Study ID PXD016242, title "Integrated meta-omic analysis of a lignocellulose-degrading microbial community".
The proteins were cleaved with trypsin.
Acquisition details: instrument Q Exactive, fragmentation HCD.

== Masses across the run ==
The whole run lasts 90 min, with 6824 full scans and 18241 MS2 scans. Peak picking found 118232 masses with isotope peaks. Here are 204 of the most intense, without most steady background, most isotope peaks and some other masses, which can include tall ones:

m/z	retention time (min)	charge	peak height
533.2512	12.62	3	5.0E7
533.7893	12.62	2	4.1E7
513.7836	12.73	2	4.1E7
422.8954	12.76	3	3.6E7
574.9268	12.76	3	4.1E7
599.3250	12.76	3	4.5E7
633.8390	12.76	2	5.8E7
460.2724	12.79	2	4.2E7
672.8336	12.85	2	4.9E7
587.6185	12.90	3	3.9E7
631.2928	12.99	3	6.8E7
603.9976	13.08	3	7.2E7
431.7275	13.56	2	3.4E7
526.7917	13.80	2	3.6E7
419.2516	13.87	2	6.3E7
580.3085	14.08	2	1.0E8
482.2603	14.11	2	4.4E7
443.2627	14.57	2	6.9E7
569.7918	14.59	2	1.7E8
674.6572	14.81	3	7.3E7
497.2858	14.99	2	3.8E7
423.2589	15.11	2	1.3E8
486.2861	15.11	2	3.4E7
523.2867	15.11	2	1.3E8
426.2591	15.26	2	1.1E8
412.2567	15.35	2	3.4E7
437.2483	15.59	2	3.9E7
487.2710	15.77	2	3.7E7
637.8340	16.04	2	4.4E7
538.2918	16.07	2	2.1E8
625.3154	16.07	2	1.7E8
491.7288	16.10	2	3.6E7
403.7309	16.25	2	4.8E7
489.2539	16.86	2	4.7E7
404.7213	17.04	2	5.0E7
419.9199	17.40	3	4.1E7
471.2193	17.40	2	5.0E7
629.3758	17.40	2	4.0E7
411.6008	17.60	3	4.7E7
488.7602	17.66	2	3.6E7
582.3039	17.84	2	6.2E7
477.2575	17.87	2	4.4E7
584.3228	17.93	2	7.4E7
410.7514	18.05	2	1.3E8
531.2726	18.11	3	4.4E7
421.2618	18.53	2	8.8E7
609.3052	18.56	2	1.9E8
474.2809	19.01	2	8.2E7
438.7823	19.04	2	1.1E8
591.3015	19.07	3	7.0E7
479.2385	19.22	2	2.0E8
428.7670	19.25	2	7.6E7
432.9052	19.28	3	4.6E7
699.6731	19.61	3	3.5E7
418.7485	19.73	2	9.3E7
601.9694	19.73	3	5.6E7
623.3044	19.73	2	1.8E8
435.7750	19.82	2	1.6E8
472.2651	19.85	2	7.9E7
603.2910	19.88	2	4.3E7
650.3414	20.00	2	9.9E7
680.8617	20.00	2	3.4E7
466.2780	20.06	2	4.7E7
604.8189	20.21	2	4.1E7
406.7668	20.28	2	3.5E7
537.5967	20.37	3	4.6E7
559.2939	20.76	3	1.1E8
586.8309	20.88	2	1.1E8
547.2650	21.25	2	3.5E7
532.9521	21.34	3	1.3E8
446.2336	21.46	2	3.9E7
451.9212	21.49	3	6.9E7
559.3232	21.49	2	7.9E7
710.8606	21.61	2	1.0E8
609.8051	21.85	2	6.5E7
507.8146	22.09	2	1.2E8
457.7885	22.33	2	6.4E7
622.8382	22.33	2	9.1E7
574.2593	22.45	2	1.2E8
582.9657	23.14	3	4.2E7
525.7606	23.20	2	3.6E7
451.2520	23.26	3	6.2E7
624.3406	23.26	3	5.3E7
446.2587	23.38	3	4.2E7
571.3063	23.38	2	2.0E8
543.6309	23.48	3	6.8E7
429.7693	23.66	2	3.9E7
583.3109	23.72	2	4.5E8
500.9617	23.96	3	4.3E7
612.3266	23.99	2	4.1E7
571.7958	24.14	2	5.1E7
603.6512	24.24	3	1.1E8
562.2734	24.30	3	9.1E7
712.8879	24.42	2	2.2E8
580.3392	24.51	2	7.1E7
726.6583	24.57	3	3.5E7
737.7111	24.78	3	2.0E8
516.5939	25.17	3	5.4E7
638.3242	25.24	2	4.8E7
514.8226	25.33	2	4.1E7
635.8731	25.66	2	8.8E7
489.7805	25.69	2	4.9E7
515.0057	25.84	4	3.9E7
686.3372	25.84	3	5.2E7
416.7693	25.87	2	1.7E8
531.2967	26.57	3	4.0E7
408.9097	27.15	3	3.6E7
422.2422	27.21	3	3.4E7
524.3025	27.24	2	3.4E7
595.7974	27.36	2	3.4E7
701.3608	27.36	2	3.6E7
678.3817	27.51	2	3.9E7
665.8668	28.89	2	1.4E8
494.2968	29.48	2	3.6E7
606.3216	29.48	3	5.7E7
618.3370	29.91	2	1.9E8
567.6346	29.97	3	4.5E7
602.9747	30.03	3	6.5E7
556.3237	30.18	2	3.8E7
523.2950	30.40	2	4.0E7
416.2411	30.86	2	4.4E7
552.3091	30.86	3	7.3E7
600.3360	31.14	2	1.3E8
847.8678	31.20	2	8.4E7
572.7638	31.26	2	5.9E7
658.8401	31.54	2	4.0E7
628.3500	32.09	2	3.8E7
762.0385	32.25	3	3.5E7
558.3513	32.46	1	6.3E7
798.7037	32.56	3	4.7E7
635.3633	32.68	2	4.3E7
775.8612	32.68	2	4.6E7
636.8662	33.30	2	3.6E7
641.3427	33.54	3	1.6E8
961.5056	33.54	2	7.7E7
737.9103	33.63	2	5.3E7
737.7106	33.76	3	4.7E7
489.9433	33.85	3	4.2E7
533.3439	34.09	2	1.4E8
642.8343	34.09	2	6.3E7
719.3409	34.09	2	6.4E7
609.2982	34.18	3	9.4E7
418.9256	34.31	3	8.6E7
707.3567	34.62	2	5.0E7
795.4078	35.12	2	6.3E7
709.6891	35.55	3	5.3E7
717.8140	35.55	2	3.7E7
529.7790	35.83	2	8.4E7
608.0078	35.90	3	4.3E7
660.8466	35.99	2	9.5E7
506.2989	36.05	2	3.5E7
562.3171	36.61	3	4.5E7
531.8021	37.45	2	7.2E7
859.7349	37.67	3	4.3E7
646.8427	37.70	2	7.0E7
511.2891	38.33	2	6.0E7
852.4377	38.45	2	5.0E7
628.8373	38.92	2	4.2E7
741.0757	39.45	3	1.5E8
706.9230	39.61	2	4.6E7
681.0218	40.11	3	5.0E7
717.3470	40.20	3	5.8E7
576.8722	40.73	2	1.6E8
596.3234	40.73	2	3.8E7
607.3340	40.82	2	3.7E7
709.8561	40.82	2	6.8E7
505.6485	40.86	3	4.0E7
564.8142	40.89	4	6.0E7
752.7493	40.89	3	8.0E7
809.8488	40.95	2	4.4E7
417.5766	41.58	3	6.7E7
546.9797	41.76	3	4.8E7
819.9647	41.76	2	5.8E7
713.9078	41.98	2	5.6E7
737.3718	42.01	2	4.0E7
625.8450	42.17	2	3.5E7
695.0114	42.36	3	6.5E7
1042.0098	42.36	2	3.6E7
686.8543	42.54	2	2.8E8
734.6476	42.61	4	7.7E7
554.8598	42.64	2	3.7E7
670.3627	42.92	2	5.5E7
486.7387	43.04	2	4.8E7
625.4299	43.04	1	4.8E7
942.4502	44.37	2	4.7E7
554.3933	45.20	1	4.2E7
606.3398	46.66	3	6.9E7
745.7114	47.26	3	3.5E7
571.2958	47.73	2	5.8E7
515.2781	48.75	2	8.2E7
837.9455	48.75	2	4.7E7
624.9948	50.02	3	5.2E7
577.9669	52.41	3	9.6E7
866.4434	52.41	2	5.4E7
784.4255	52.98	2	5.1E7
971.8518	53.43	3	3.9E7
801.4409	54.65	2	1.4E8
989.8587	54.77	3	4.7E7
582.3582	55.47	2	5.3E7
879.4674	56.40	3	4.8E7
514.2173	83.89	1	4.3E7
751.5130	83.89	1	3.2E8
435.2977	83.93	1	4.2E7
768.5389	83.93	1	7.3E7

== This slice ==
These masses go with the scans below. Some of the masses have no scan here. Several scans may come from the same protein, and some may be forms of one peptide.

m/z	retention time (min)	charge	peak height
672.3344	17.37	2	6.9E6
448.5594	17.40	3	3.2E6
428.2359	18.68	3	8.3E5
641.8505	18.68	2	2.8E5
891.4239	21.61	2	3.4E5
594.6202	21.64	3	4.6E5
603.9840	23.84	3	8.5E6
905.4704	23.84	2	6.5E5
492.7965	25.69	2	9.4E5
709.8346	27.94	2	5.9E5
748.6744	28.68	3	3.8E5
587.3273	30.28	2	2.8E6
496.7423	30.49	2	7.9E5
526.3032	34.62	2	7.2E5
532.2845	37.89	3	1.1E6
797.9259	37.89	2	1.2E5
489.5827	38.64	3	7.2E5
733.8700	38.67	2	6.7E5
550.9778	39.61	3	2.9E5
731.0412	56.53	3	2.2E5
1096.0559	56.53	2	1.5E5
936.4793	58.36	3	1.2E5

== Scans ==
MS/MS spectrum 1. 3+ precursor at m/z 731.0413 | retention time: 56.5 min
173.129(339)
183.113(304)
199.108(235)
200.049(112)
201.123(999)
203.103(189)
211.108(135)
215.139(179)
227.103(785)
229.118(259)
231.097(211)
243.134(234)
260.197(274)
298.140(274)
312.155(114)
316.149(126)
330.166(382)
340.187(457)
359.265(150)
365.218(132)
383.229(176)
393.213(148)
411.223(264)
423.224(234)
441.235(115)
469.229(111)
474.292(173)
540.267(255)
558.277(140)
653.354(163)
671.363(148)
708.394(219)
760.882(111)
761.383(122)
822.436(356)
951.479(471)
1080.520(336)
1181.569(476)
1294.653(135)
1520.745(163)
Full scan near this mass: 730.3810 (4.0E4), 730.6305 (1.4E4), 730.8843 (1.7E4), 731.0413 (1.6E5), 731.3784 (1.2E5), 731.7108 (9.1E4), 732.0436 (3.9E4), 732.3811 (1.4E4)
Proposed peptide: EVSIELPEITEENSFDVLK
ID confidence: 99%
Other contenders: none
From: Copper amine oxidase-like domain-containing protein (Cthe_1912, A3DGQ2, Acetivibrio thermocellus)
Interpreted peaks:
199.108	int PE-CO
201.123	a2
203.103	int TE-CO
211.108	b2-H2O
215.139	int IT
227.103	int PE
229.118	b2
231.097	int TE
243.134	int IE
260.197	y2
298.140	b3-H2O
312.155	int SIE-H2O
316.149	b3
330.166	int SIE
340.187	int ELP
359.265	y3
411.223	b4-H2O
441.235	int PEIT
469.229	int ELPE
474.292	y4
540.267	b5-H2O
558.277	b5
653.354	b6-H2O
671.363	b6
708.394	y6
760.882	y13 2+
761.383	y13 2+ isotope
822.436	y7
951.479	y8
1080.520	y9
1181.569	y10
1294.653	y11
1520.745	y13

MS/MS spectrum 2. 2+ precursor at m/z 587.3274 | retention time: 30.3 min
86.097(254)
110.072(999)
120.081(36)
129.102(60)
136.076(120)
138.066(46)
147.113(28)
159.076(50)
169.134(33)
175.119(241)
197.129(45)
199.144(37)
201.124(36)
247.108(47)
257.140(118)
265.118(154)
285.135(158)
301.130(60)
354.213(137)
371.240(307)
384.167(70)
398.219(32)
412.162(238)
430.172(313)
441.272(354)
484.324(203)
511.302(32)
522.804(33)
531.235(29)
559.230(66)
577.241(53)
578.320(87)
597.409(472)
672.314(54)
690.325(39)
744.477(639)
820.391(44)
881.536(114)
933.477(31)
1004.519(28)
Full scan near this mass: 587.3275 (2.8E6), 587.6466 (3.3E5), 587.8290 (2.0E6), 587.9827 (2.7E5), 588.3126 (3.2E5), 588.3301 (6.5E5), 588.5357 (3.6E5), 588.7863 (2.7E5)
Proposed peptide: EYHFLIPVR
ID confidence: 99%
Other contenders: none
From: Glutamate dehydrogenase (gdhA, L7VIT7, Thermoclostridium stercorarium)
Interpreted peaks:
86.097	imm(L/I)
110.072	imm(H)
120.081	imm(F)
136.076	imm(Y)
169.134	int PV-CO
175.119	y1
197.129	int PV
257.140	int HF-CO
265.118	a2
285.135	int HF
301.130	int YH
354.213	y3-NH3
371.240	y3
398.219	int HFL
412.162	b3-H2O
430.172	b3
441.272	y7 2+
484.324	y4
511.302	int HFLI
522.804	y8 2+
559.230	b4-H2O
577.241	b4
578.320	precursor-H2O 2+
597.409	y5
672.314	b5-H2O
690.325	b5
744.477	y6
881.536	y7

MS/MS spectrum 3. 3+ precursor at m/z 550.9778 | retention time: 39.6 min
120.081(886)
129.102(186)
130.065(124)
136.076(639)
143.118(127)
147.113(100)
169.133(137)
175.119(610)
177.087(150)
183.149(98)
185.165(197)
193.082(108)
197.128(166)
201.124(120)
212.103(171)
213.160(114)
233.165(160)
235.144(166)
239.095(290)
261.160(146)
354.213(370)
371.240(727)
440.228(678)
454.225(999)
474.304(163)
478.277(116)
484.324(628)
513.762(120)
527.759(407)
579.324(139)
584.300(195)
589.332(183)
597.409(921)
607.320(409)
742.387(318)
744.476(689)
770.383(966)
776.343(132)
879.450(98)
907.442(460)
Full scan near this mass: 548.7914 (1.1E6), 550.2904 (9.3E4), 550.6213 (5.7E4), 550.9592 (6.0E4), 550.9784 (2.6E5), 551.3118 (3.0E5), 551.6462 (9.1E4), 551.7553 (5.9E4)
Relative to scan 2, the neutral mass is about 477.27 Da heavier. Shared peaks include that scan's y1, y3, y4, y5 and y6. Shifted by that mass: scan 2's b3 to 907.442 (b7 here).
Proposed peptide: (-17.03)-QPLREYHFLIPVR
ID confidence: 99%
Other contenders: none
From: Glutamate dehydrogenase (gdhA, L7VIT7, Thermoclostridium stercorarium)
Interpreted peaks:
120.081	imm(F)
136.076	imm(Y)
169.133	int PV-CO
175.119	y1
197.128	int PV
233.165	int FL-CO
261.160	int FL
354.213	y3-NH3
371.240	y3
454.225	b7 2+
478.277	b4
484.324	y4
527.759	b8 2+
579.324	a5
584.300	b9 2+
597.409	y5
607.320	b5
742.387	a6
744.476	y6
770.383	b6
879.450	a7
907.442	b7

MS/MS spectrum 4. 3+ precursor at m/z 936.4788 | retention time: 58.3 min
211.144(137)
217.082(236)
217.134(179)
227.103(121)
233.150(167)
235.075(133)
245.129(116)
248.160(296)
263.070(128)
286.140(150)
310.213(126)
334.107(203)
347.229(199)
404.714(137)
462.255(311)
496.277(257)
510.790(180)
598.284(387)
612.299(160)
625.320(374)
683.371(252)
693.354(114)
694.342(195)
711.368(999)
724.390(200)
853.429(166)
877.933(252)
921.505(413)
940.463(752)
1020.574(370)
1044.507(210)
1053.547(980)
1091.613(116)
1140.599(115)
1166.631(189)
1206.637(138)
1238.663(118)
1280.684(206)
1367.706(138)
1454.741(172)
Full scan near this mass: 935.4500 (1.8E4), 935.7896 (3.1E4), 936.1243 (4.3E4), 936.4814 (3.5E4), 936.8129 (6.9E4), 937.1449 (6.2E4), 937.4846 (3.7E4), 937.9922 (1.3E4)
Proposed peptide: no reliable match

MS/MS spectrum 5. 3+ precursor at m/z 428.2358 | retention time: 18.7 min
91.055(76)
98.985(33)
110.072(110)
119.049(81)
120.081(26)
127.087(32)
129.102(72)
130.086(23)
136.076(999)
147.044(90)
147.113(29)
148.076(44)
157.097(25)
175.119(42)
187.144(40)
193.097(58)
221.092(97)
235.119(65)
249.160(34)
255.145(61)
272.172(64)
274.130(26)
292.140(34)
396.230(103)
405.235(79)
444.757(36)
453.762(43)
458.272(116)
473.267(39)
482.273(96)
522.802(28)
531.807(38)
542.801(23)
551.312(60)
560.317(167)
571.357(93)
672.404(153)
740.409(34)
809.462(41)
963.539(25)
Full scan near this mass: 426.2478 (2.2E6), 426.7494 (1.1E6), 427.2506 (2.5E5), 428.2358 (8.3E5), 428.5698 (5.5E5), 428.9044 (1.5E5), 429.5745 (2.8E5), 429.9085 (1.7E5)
Proposed peptide: YGVGPHTISVPR
ID confidence: 99%
Other contenders: none
From: Biotin and thiamin synthesis associated (Cthe_0654, A3DD60, Acetivibrio thermocellus)
Interpreted peaks:
110.072	imm(H)
129.102	int GV-CO
136.076	imm(Y)
157.097	int GV
175.119	y1
193.097	a2
221.092	b2
235.119	int PH
255.145	y2-NH3
272.172	y2
292.140	int GPH
396.230	y7-H2O 2+
405.235	y7 2+
444.757	y8-H2O 2+
453.762	y8 2+
458.272	y4
473.267	y9-H2O 2+
482.273	y9 2+
522.802	y10-H2O 2+
531.807	y10 2+
551.312	y11-H2O 2+
560.317	y11 2+
571.357	y5
672.404	y6
809.462	y7
963.539	y9

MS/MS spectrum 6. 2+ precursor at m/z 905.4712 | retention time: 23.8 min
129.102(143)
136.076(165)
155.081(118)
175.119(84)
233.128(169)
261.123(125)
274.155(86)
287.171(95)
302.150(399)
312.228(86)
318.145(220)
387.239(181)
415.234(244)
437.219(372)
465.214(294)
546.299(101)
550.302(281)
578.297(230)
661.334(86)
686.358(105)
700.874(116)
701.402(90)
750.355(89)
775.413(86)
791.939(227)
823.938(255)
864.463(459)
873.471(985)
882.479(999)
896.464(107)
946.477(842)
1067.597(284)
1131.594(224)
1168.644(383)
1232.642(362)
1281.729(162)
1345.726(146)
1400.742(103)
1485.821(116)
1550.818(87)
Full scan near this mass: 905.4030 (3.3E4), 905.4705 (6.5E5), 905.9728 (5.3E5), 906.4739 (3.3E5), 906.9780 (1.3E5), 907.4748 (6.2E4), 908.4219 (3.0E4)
Proposed peptide: YPGFITGKPVGM(+15.99)GGSLGR
ID confidence: 99%
Other contenders: none
From: Glutamate dehydrogenase (gdhA, L7VIT7, Thermoclostridium stercorarium)
Interpreted peaks:
136.076	imm(Y)
155.081	int PG
175.119	y1
233.128	a2
261.123	b2
287.171	int TGK
302.150	int PGF
318.145	b3
415.234	y4-NH3
437.219	a4
465.214	b4
546.299	y6
550.302	b11-H2O 2+
578.297	b5
661.334	b13 2+
686.358	y8-CH4SO
750.355	y8
775.413	y16 2+
791.939	y17-CH4SO 2+
823.938	y17 2+
864.463	b8
873.471	precursor-CH4SO 2+
882.479	y10-CH4SO
896.464	precursor-H2O 2+
946.477	y10
1067.597	y12-CH4SO
1131.594	y12
1168.644	y13-CH4SO
1232.642	y13
1281.729	y14-CH4SO
1345.726	y14
1485.821	y16-CH4SO

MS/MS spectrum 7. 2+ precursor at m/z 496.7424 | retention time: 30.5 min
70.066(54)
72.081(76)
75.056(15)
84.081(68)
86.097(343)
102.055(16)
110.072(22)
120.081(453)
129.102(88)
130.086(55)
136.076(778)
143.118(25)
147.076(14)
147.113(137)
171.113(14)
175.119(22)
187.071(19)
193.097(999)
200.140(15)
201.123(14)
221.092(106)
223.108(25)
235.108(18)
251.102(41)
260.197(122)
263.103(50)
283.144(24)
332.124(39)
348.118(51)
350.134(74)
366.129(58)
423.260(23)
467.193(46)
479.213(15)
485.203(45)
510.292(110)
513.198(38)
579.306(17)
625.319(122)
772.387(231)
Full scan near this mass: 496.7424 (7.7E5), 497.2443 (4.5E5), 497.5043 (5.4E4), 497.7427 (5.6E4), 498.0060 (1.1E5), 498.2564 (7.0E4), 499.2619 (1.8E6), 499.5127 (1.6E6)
Proposed peptide: no peptide assigned

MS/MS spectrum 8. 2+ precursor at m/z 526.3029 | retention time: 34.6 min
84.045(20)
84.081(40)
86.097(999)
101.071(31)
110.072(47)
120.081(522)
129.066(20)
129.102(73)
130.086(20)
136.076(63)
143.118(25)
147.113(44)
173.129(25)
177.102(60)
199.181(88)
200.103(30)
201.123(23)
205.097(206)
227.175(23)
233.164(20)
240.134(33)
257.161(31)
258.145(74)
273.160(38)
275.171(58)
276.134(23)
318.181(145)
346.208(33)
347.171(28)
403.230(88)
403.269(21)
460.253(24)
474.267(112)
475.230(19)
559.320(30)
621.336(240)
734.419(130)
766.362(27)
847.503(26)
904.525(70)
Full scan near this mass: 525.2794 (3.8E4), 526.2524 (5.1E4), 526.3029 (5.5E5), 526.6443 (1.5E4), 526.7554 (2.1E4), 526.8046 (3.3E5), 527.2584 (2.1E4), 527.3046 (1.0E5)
Proposed peptide: FGLIFAGAQK
ID confidence: 99%
Other contenders: none
From: Phosphoserine aminotransferase (serC, L7VLZ4, Thermoclostridium stercorarium)
Interpreted peaks:
84.045	imm(Q-NH3)
84.081	imm(K-NH3)
86.097	imm(L/I)
101.071	imm(Q)
120.081	imm(F)
129.066	int AG
129.102	y1-H2O
130.086	y1-NH3
147.113	y1
177.102	a2
199.181	int LI-CO
200.103	int AQ
205.097	b2
227.175	int LI
257.161	y2-H2O
258.145	y2-NH3
275.171	y2
276.134	int FAG
318.181	b3
346.208	y3
347.171	int FAGA
403.230	y4
474.267	y5
621.336	y6
734.419	y7
847.503	y8
904.525	y9

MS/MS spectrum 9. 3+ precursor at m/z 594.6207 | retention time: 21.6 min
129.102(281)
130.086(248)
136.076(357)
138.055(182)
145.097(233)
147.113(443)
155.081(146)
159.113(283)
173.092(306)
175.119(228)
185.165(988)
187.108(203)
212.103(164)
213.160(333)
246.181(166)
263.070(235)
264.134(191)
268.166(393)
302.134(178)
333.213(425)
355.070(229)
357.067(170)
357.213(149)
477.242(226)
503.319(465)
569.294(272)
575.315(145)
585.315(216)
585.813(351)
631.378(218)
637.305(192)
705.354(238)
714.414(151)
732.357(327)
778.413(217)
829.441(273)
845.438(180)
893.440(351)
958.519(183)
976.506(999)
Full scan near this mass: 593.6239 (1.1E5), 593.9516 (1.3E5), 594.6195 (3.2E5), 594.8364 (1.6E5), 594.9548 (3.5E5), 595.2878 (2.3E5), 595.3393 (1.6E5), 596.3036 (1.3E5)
Proposed peptide: ATLAM(+15.99)DGNVDM(+15.99)QGLSVK
ID confidence: 99%
Other contenders: none
From: Copper amine oxidase-like domain-containing protein (Cthe_1912, A3DGQ2, Acetivibrio thermocellus)
Interpreted peaks:
129.102	y1-H2O
130.086	y1-NH3
145.097	a2
147.113	y1
155.081	b2-H2O
173.092	b2
246.181	y2
268.166	b3-H2O
333.213	y3
357.213	b4
503.319	y5
631.378	y6
714.414	y7-CH4SO
778.413	y7
829.441	y8-CH4SO
893.440	y8

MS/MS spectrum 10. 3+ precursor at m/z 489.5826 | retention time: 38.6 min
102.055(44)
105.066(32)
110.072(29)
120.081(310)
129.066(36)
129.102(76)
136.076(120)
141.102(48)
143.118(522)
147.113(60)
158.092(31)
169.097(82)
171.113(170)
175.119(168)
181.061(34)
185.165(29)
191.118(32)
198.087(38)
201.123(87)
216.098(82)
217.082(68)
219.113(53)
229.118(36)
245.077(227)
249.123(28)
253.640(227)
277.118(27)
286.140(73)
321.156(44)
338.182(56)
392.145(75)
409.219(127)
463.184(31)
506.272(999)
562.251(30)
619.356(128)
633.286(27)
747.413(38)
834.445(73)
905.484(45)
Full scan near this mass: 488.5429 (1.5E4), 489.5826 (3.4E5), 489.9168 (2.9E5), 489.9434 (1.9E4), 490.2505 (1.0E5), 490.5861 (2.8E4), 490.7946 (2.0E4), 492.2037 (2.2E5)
Proposed peptide: GLDEFASQLPAYR
ID confidence: 99%
Other contenders: none
From: Copper amine oxidase-like domain-containing protein (Cthe_1912, A3DGQ2, Acetivibrio thermocellus)
Interpreted peaks:
102.055	imm(E)
120.081	imm(F)
136.076	imm(Y)
141.102	int PA-CO
143.118	a2
158.092	y1-NH3
169.097	int PA
171.113	b2
175.119	y1
191.118	int FA-CO
198.087	int SQ-H2O
201.123	int LD-CO
216.098	int SQ
217.082	int DE-CO
219.113	int FA
229.118	int LD
245.077	int DE
249.123	int EF-CO
253.640	y4 2+
277.118	int EF
286.140	b3
321.156	y2-NH3
338.182	y2
392.145	int DEF
409.219	y3
463.184	int DEFA
506.272	y4
562.251	b5
619.356	y5
633.286	b6
747.413	y6
834.445	y7
905.484	y8

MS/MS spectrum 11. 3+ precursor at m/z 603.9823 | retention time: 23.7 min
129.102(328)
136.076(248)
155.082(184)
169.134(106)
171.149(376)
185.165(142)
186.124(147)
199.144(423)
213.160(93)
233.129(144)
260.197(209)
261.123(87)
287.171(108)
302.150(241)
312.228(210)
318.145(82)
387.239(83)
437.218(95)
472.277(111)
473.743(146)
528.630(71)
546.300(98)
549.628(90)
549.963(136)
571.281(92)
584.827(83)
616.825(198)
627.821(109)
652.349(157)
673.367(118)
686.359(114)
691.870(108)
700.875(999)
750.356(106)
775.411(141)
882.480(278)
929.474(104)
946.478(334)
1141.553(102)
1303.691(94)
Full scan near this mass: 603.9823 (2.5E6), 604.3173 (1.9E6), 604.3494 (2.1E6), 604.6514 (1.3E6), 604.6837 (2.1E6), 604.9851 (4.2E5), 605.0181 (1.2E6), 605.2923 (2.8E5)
The same neutral mass as scan 6, at another charge and at about the same time. The peaks in common include that scan's b2, b3, y6, y8, y10 and y16 2+.
Proposed peptide: YPGFITGKPVGM(+15.99)GGSLGR
ID confidence: 90%
Other contenders: none
From: Glutamate dehydrogenase (gdhA, L7VIT7, Thermoclostridium stercorarium)
Interpreted peaks:
136.076	imm(Y)
233.129	a2
261.123	b2
287.171	int TGK
302.150	int PGF
318.145	b3
473.743	y10 2+
546.300	y6
549.628	y17 3+
549.963	y17 3+ isotope
584.827	y13-CH4SO 2+
616.825	y13 2+
673.367	y14 2+
686.359	y8-CH4SO
750.356	y8
775.411	y16 2+
882.480	y10-CH4SO
946.478	y10

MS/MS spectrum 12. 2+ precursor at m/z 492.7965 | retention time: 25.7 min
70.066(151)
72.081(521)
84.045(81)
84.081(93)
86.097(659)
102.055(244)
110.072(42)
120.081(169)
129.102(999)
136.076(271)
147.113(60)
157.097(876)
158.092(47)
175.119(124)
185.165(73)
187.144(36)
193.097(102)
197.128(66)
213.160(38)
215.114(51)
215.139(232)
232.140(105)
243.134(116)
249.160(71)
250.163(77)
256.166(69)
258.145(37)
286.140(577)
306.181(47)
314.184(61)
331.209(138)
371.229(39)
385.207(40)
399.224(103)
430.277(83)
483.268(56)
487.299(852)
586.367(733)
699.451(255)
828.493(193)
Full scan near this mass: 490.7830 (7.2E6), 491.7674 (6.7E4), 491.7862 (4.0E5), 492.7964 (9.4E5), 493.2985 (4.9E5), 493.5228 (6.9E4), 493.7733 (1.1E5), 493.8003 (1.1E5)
Proposed peptide: GVEIVGVVGR
ID confidence: 99%
Other contenders: none
From: 2,4-diaminopentanoate:NAD(P)+ oxidoreductase (SAMN05660923_00499, A0A1H2SQ70, Tepidimicrobium xylanilyticum)
Interpreted peaks:
72.081	imm(V)
84.045	imm(E-H2O)
86.097	imm(L/I)
102.055	imm(E)
129.102	a2
157.097	b2
158.092	y1-NH3
175.119	y1
185.165	int IV-CO
213.160	int IV
215.114	y2-NH3
215.139	int EI-CO
232.140	y2
243.134	int EI
256.166	int VGV
258.145	a3
286.140	b3
314.184	y3-NH3
331.209	y3
371.229	a4
399.224	b4
430.277	y4
487.299	y5
586.367	y6
699.451	y7
828.493	y8

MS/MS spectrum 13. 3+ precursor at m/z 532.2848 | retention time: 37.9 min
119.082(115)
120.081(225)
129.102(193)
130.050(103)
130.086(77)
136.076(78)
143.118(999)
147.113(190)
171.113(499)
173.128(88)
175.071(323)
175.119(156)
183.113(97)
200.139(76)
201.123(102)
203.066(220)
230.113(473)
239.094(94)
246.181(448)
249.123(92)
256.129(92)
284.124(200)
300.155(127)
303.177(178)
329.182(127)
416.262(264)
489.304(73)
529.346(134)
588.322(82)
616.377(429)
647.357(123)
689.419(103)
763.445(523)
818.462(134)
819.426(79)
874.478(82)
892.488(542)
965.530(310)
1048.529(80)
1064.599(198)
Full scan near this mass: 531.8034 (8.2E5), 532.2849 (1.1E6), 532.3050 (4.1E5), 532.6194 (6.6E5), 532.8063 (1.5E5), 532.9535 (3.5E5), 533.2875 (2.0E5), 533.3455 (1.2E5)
Proposed peptide: DSVTQVFESIKDVK
ID confidence: 99%
Other contenders: none
From: Copper amine oxidase-like domain-containing protein (Cthe_1912, A3DGQ2, Acetivibrio thermocellus)
Interpreted peaks:
120.081	imm(F)
129.102	y1-H2O
130.086	y1-NH3
147.113	y1
175.071	a2
203.066	b2
246.181	y2
284.124	b3-H2O
329.182	int VTQ
489.304	y4
588.322	y10-NH3 2+
647.357	y11 2+
689.419	y6
818.462	y7
965.530	y8
1064.599	y9

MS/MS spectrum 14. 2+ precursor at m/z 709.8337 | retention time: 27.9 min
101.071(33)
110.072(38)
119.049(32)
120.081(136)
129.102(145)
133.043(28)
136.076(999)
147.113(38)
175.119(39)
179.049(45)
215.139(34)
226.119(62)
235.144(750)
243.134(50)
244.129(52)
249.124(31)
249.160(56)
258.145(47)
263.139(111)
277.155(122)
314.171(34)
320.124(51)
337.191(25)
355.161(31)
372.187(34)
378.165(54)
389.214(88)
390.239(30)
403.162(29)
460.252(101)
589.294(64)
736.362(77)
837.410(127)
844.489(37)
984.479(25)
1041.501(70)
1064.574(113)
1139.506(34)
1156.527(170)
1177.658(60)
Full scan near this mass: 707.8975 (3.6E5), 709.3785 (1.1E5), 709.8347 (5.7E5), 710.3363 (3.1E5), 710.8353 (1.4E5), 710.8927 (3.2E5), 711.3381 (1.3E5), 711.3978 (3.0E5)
Proposed peptide: YVDGFTFEANQK
ID confidence: 99%
Other contenders: none
From: Copper amine oxidase-like domain-containing protein (Cthe_1912, A3DGQ2, Acetivibrio thermocellus)
Interpreted peaks:
101.071	imm(Q)
120.081	imm(F)
129.102	y1-H2O
136.076	imm(Y)
147.113	y1
235.144	a2
249.124	int FT
258.145	y2-NH3
263.139	b2
320.124	int DGF
372.187	y3-NH3
378.165	b3
389.214	y3
460.252	y4
589.294	y5
736.362	y6
837.410	y7
984.479	y8
1041.501	y9
1139.506	y10-NH3
1156.527	y10

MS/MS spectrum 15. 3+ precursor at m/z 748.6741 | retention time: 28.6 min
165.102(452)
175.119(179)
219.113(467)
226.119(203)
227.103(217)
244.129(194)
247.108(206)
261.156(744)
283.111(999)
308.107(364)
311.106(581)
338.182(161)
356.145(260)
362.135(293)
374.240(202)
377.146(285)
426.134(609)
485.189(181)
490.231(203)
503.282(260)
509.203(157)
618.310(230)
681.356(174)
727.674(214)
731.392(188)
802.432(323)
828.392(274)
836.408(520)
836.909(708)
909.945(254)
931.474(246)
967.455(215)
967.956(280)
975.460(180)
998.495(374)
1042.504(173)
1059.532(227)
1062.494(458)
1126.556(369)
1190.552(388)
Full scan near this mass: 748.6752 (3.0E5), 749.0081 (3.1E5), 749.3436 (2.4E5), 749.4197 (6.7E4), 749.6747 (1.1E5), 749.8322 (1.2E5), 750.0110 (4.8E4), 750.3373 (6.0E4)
Proposed peptide: M(+15.99)YDFPEEEKQEALDEINK
ID confidence: 99%
Other contenders: none
From: Copper amine oxidase-like domain-containing protein (Cthe_1912, A3DGQ2, Acetivibrio thermocellus)
Interpreted peaks:
227.103	int PE
244.129	y2-NH3
247.108	b2-CH4SO
261.156	y2
283.111	a2
311.106	b2
356.145	int PEE
362.135	b3-CH4SO
374.240	y3
426.134	b3
485.189	int PEEE
503.282	y4
509.203	b4-CH4SO
618.310	y5
731.392	y6
802.432	y7
836.408	y14 2+
836.909	y14 2+ isotope
909.945	y15 2+
931.474	y8
967.455	y16 2+
967.956	y16 2+ isotope
1042.504	y9-NH3
1059.532	y9

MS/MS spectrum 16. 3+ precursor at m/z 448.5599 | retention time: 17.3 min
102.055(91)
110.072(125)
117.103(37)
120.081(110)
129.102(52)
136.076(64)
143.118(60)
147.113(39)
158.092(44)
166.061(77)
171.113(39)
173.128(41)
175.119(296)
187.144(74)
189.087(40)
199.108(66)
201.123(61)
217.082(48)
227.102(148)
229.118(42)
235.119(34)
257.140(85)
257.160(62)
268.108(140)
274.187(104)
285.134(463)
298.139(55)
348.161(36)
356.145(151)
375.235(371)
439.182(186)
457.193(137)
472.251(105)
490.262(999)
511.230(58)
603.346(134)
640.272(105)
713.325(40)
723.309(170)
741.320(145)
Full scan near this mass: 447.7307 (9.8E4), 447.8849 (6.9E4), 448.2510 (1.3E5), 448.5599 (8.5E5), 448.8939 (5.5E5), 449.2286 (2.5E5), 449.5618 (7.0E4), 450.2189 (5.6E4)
Proposed peptide: FHPEETIDTVR
ID confidence: 99%
Other contenders: none
From: Glutamate dehydrogenase (gdhA, L7VIT7, Thermoclostridium stercorarium)
Interpreted peaks:
102.055	imm(E)
110.072	imm(H)
120.081	imm(F)
158.092	y1-NH3
173.128	int TV-CO
175.119	y1
189.087	int DT-CO
199.108	int PE-CO
201.123	int TV
217.082	int DT
227.102	int PE
229.118	int ID
235.119	int HP
257.140	a2
257.160	y2-NH3
274.187	y2
285.134	b2
356.145	int PEE
375.235	y3
457.193	int PEET
472.251	y4-H2O
490.262	y4
511.230	b4
603.346	y5
640.272	b5
713.325	a6
723.309	b6-H2O
741.320	b6

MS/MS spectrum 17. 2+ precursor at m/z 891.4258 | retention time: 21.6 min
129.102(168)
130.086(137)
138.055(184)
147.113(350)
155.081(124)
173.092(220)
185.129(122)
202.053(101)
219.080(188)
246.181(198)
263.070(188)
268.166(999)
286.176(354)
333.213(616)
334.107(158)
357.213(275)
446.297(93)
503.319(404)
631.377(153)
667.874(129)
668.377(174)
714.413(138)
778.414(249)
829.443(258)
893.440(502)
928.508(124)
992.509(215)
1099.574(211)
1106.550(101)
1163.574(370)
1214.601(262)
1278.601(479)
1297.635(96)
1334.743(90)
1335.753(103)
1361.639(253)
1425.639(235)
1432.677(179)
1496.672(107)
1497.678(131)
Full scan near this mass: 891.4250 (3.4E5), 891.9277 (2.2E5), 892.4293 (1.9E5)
The same neutral mass as scan 9, at another charge and at about the same time. Shared peaks include that scan's b4, y1, y2, y3, y5, y6, y7 and y8.
Proposed peptide: ATLAM(+15.99)DGNVDM(+15.99)QGLSVK
ID confidence: 99%
Other contenders: none
From: Copper amine oxidase-like domain-containing protein (Cthe_1912, A3DGQ2, Acetivibrio thermocellus)
Interpreted peaks:
129.102	y1-H2O
130.086	y1-NH3
147.113	y1
155.081	b2-H2O
173.092	b2
185.129	int LA
219.080	int AM(+15.99)
246.181	y2
263.070	int M(+15.99)D
268.166	b3-H2O
286.176	b3
333.213	y3
334.107	int AM(+15.99)D
357.213	b4
446.297	y4
503.319	y5
631.377	y6
714.413	y7-CH4SO
778.414	y7
829.443	y8-CH4SO
893.440	y8
928.508	y9-CH4SO
992.509	y9
1099.574	y11-CH4SO
1106.550	y10
1163.574	y11
1214.601	y12-CH4SO
1278.601	y12
1361.639	y13-CH4SO
1425.639	y13
1432.677	y14-CH4SO
1496.672	y14
1497.678	y14 isotope

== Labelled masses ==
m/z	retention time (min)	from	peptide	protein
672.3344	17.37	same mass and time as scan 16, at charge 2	FHPEETIDTVR	gdhA
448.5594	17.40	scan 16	FHPEETIDTVR	gdhA
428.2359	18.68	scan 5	YGVGPHTISVPR	Biotin and thiamin synthesis associated (A3DD60)
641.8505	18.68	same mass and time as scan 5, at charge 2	YGVGPHTISVPR	Biotin and thiamin synthesis associated (A3DD60)
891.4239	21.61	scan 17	ATLAM(+15.99)DGNVDM(+15.99)QGLSVK	Copper amine oxidase-like domain-containing protein (A3DGQ2)
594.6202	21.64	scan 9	ATLAM(+15.99)DGNVDM(+15.99)QGLSVK	Copper amine oxidase-like domain-containing protein (A3DGQ2)
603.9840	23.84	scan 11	YPGFITGKPVGM(+15.99)GGSLGR	gdhA
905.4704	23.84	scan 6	YPGFITGKPVGM(+15.99)GGSLGR	gdhA
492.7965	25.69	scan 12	GVEIVGVVGR	2,4-diaminopentanoate:NAD(P)+ oxidoreductase (A0A1H2SQ70)
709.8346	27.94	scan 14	YVDGFTFEANQK	Copper amine oxidase-like domain-containing protein (A3DGQ2)
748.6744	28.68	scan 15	M(+15.99)YDFPEEEKQEALDEINK	Copper amine oxidase-like domain-containing protein (A3DGQ2)
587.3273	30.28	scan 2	EYHFLIPVR	gdhA
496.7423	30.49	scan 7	no label	-
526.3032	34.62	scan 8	FGLIFAGAQK	serC
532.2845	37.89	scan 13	DSVTQVFESIKDVK	Copper amine oxidase-like domain-containing protein (A3DGQ2)
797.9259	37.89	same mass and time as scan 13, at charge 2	DSVTQVFESIKDVK	Copper amine oxidase-like domain-containing protein (A3DGQ2)
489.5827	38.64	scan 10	GLDEFASQLPAYR	Copper amine oxidase-like domain-containing protein (A3DGQ2)
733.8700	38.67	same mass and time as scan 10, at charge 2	GLDEFASQLPAYR	Copper amine oxidase-like domain-containing protein (A3DGQ2)
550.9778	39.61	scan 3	(-17.03)-QPLREYHFLIPVR	gdhA
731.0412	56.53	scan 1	EVSIELPEITEENSFDVLK	Copper amine oxidase-like domain-containing protein (A3DGQ2)
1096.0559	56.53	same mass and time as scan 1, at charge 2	EVSIELPEITEENSFDVLK	Copper amine oxidase-like domain-containing protein (A3DGQ2)
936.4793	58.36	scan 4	no label	-

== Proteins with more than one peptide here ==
- Scans 1, 9, 10, 13, 14, 15 and 17: 6 peptides of Copper amine oxidase-like domain-containing protein (Cthe_1912, A3DGQ2, Acetivibrio thermocellus). These scans cover residues 73-84, 94-110, 261-305 and 373-391 of its 535 residues.
- Scans 2, 3, 6, 11 and 16: 4 peptides of Glutamate dehydrogenase (gdhA, L7VIT7, Thermoclostridium stercorarium). These scans cover residues 35-47, 76-86 and 170-187 of its 422 residues.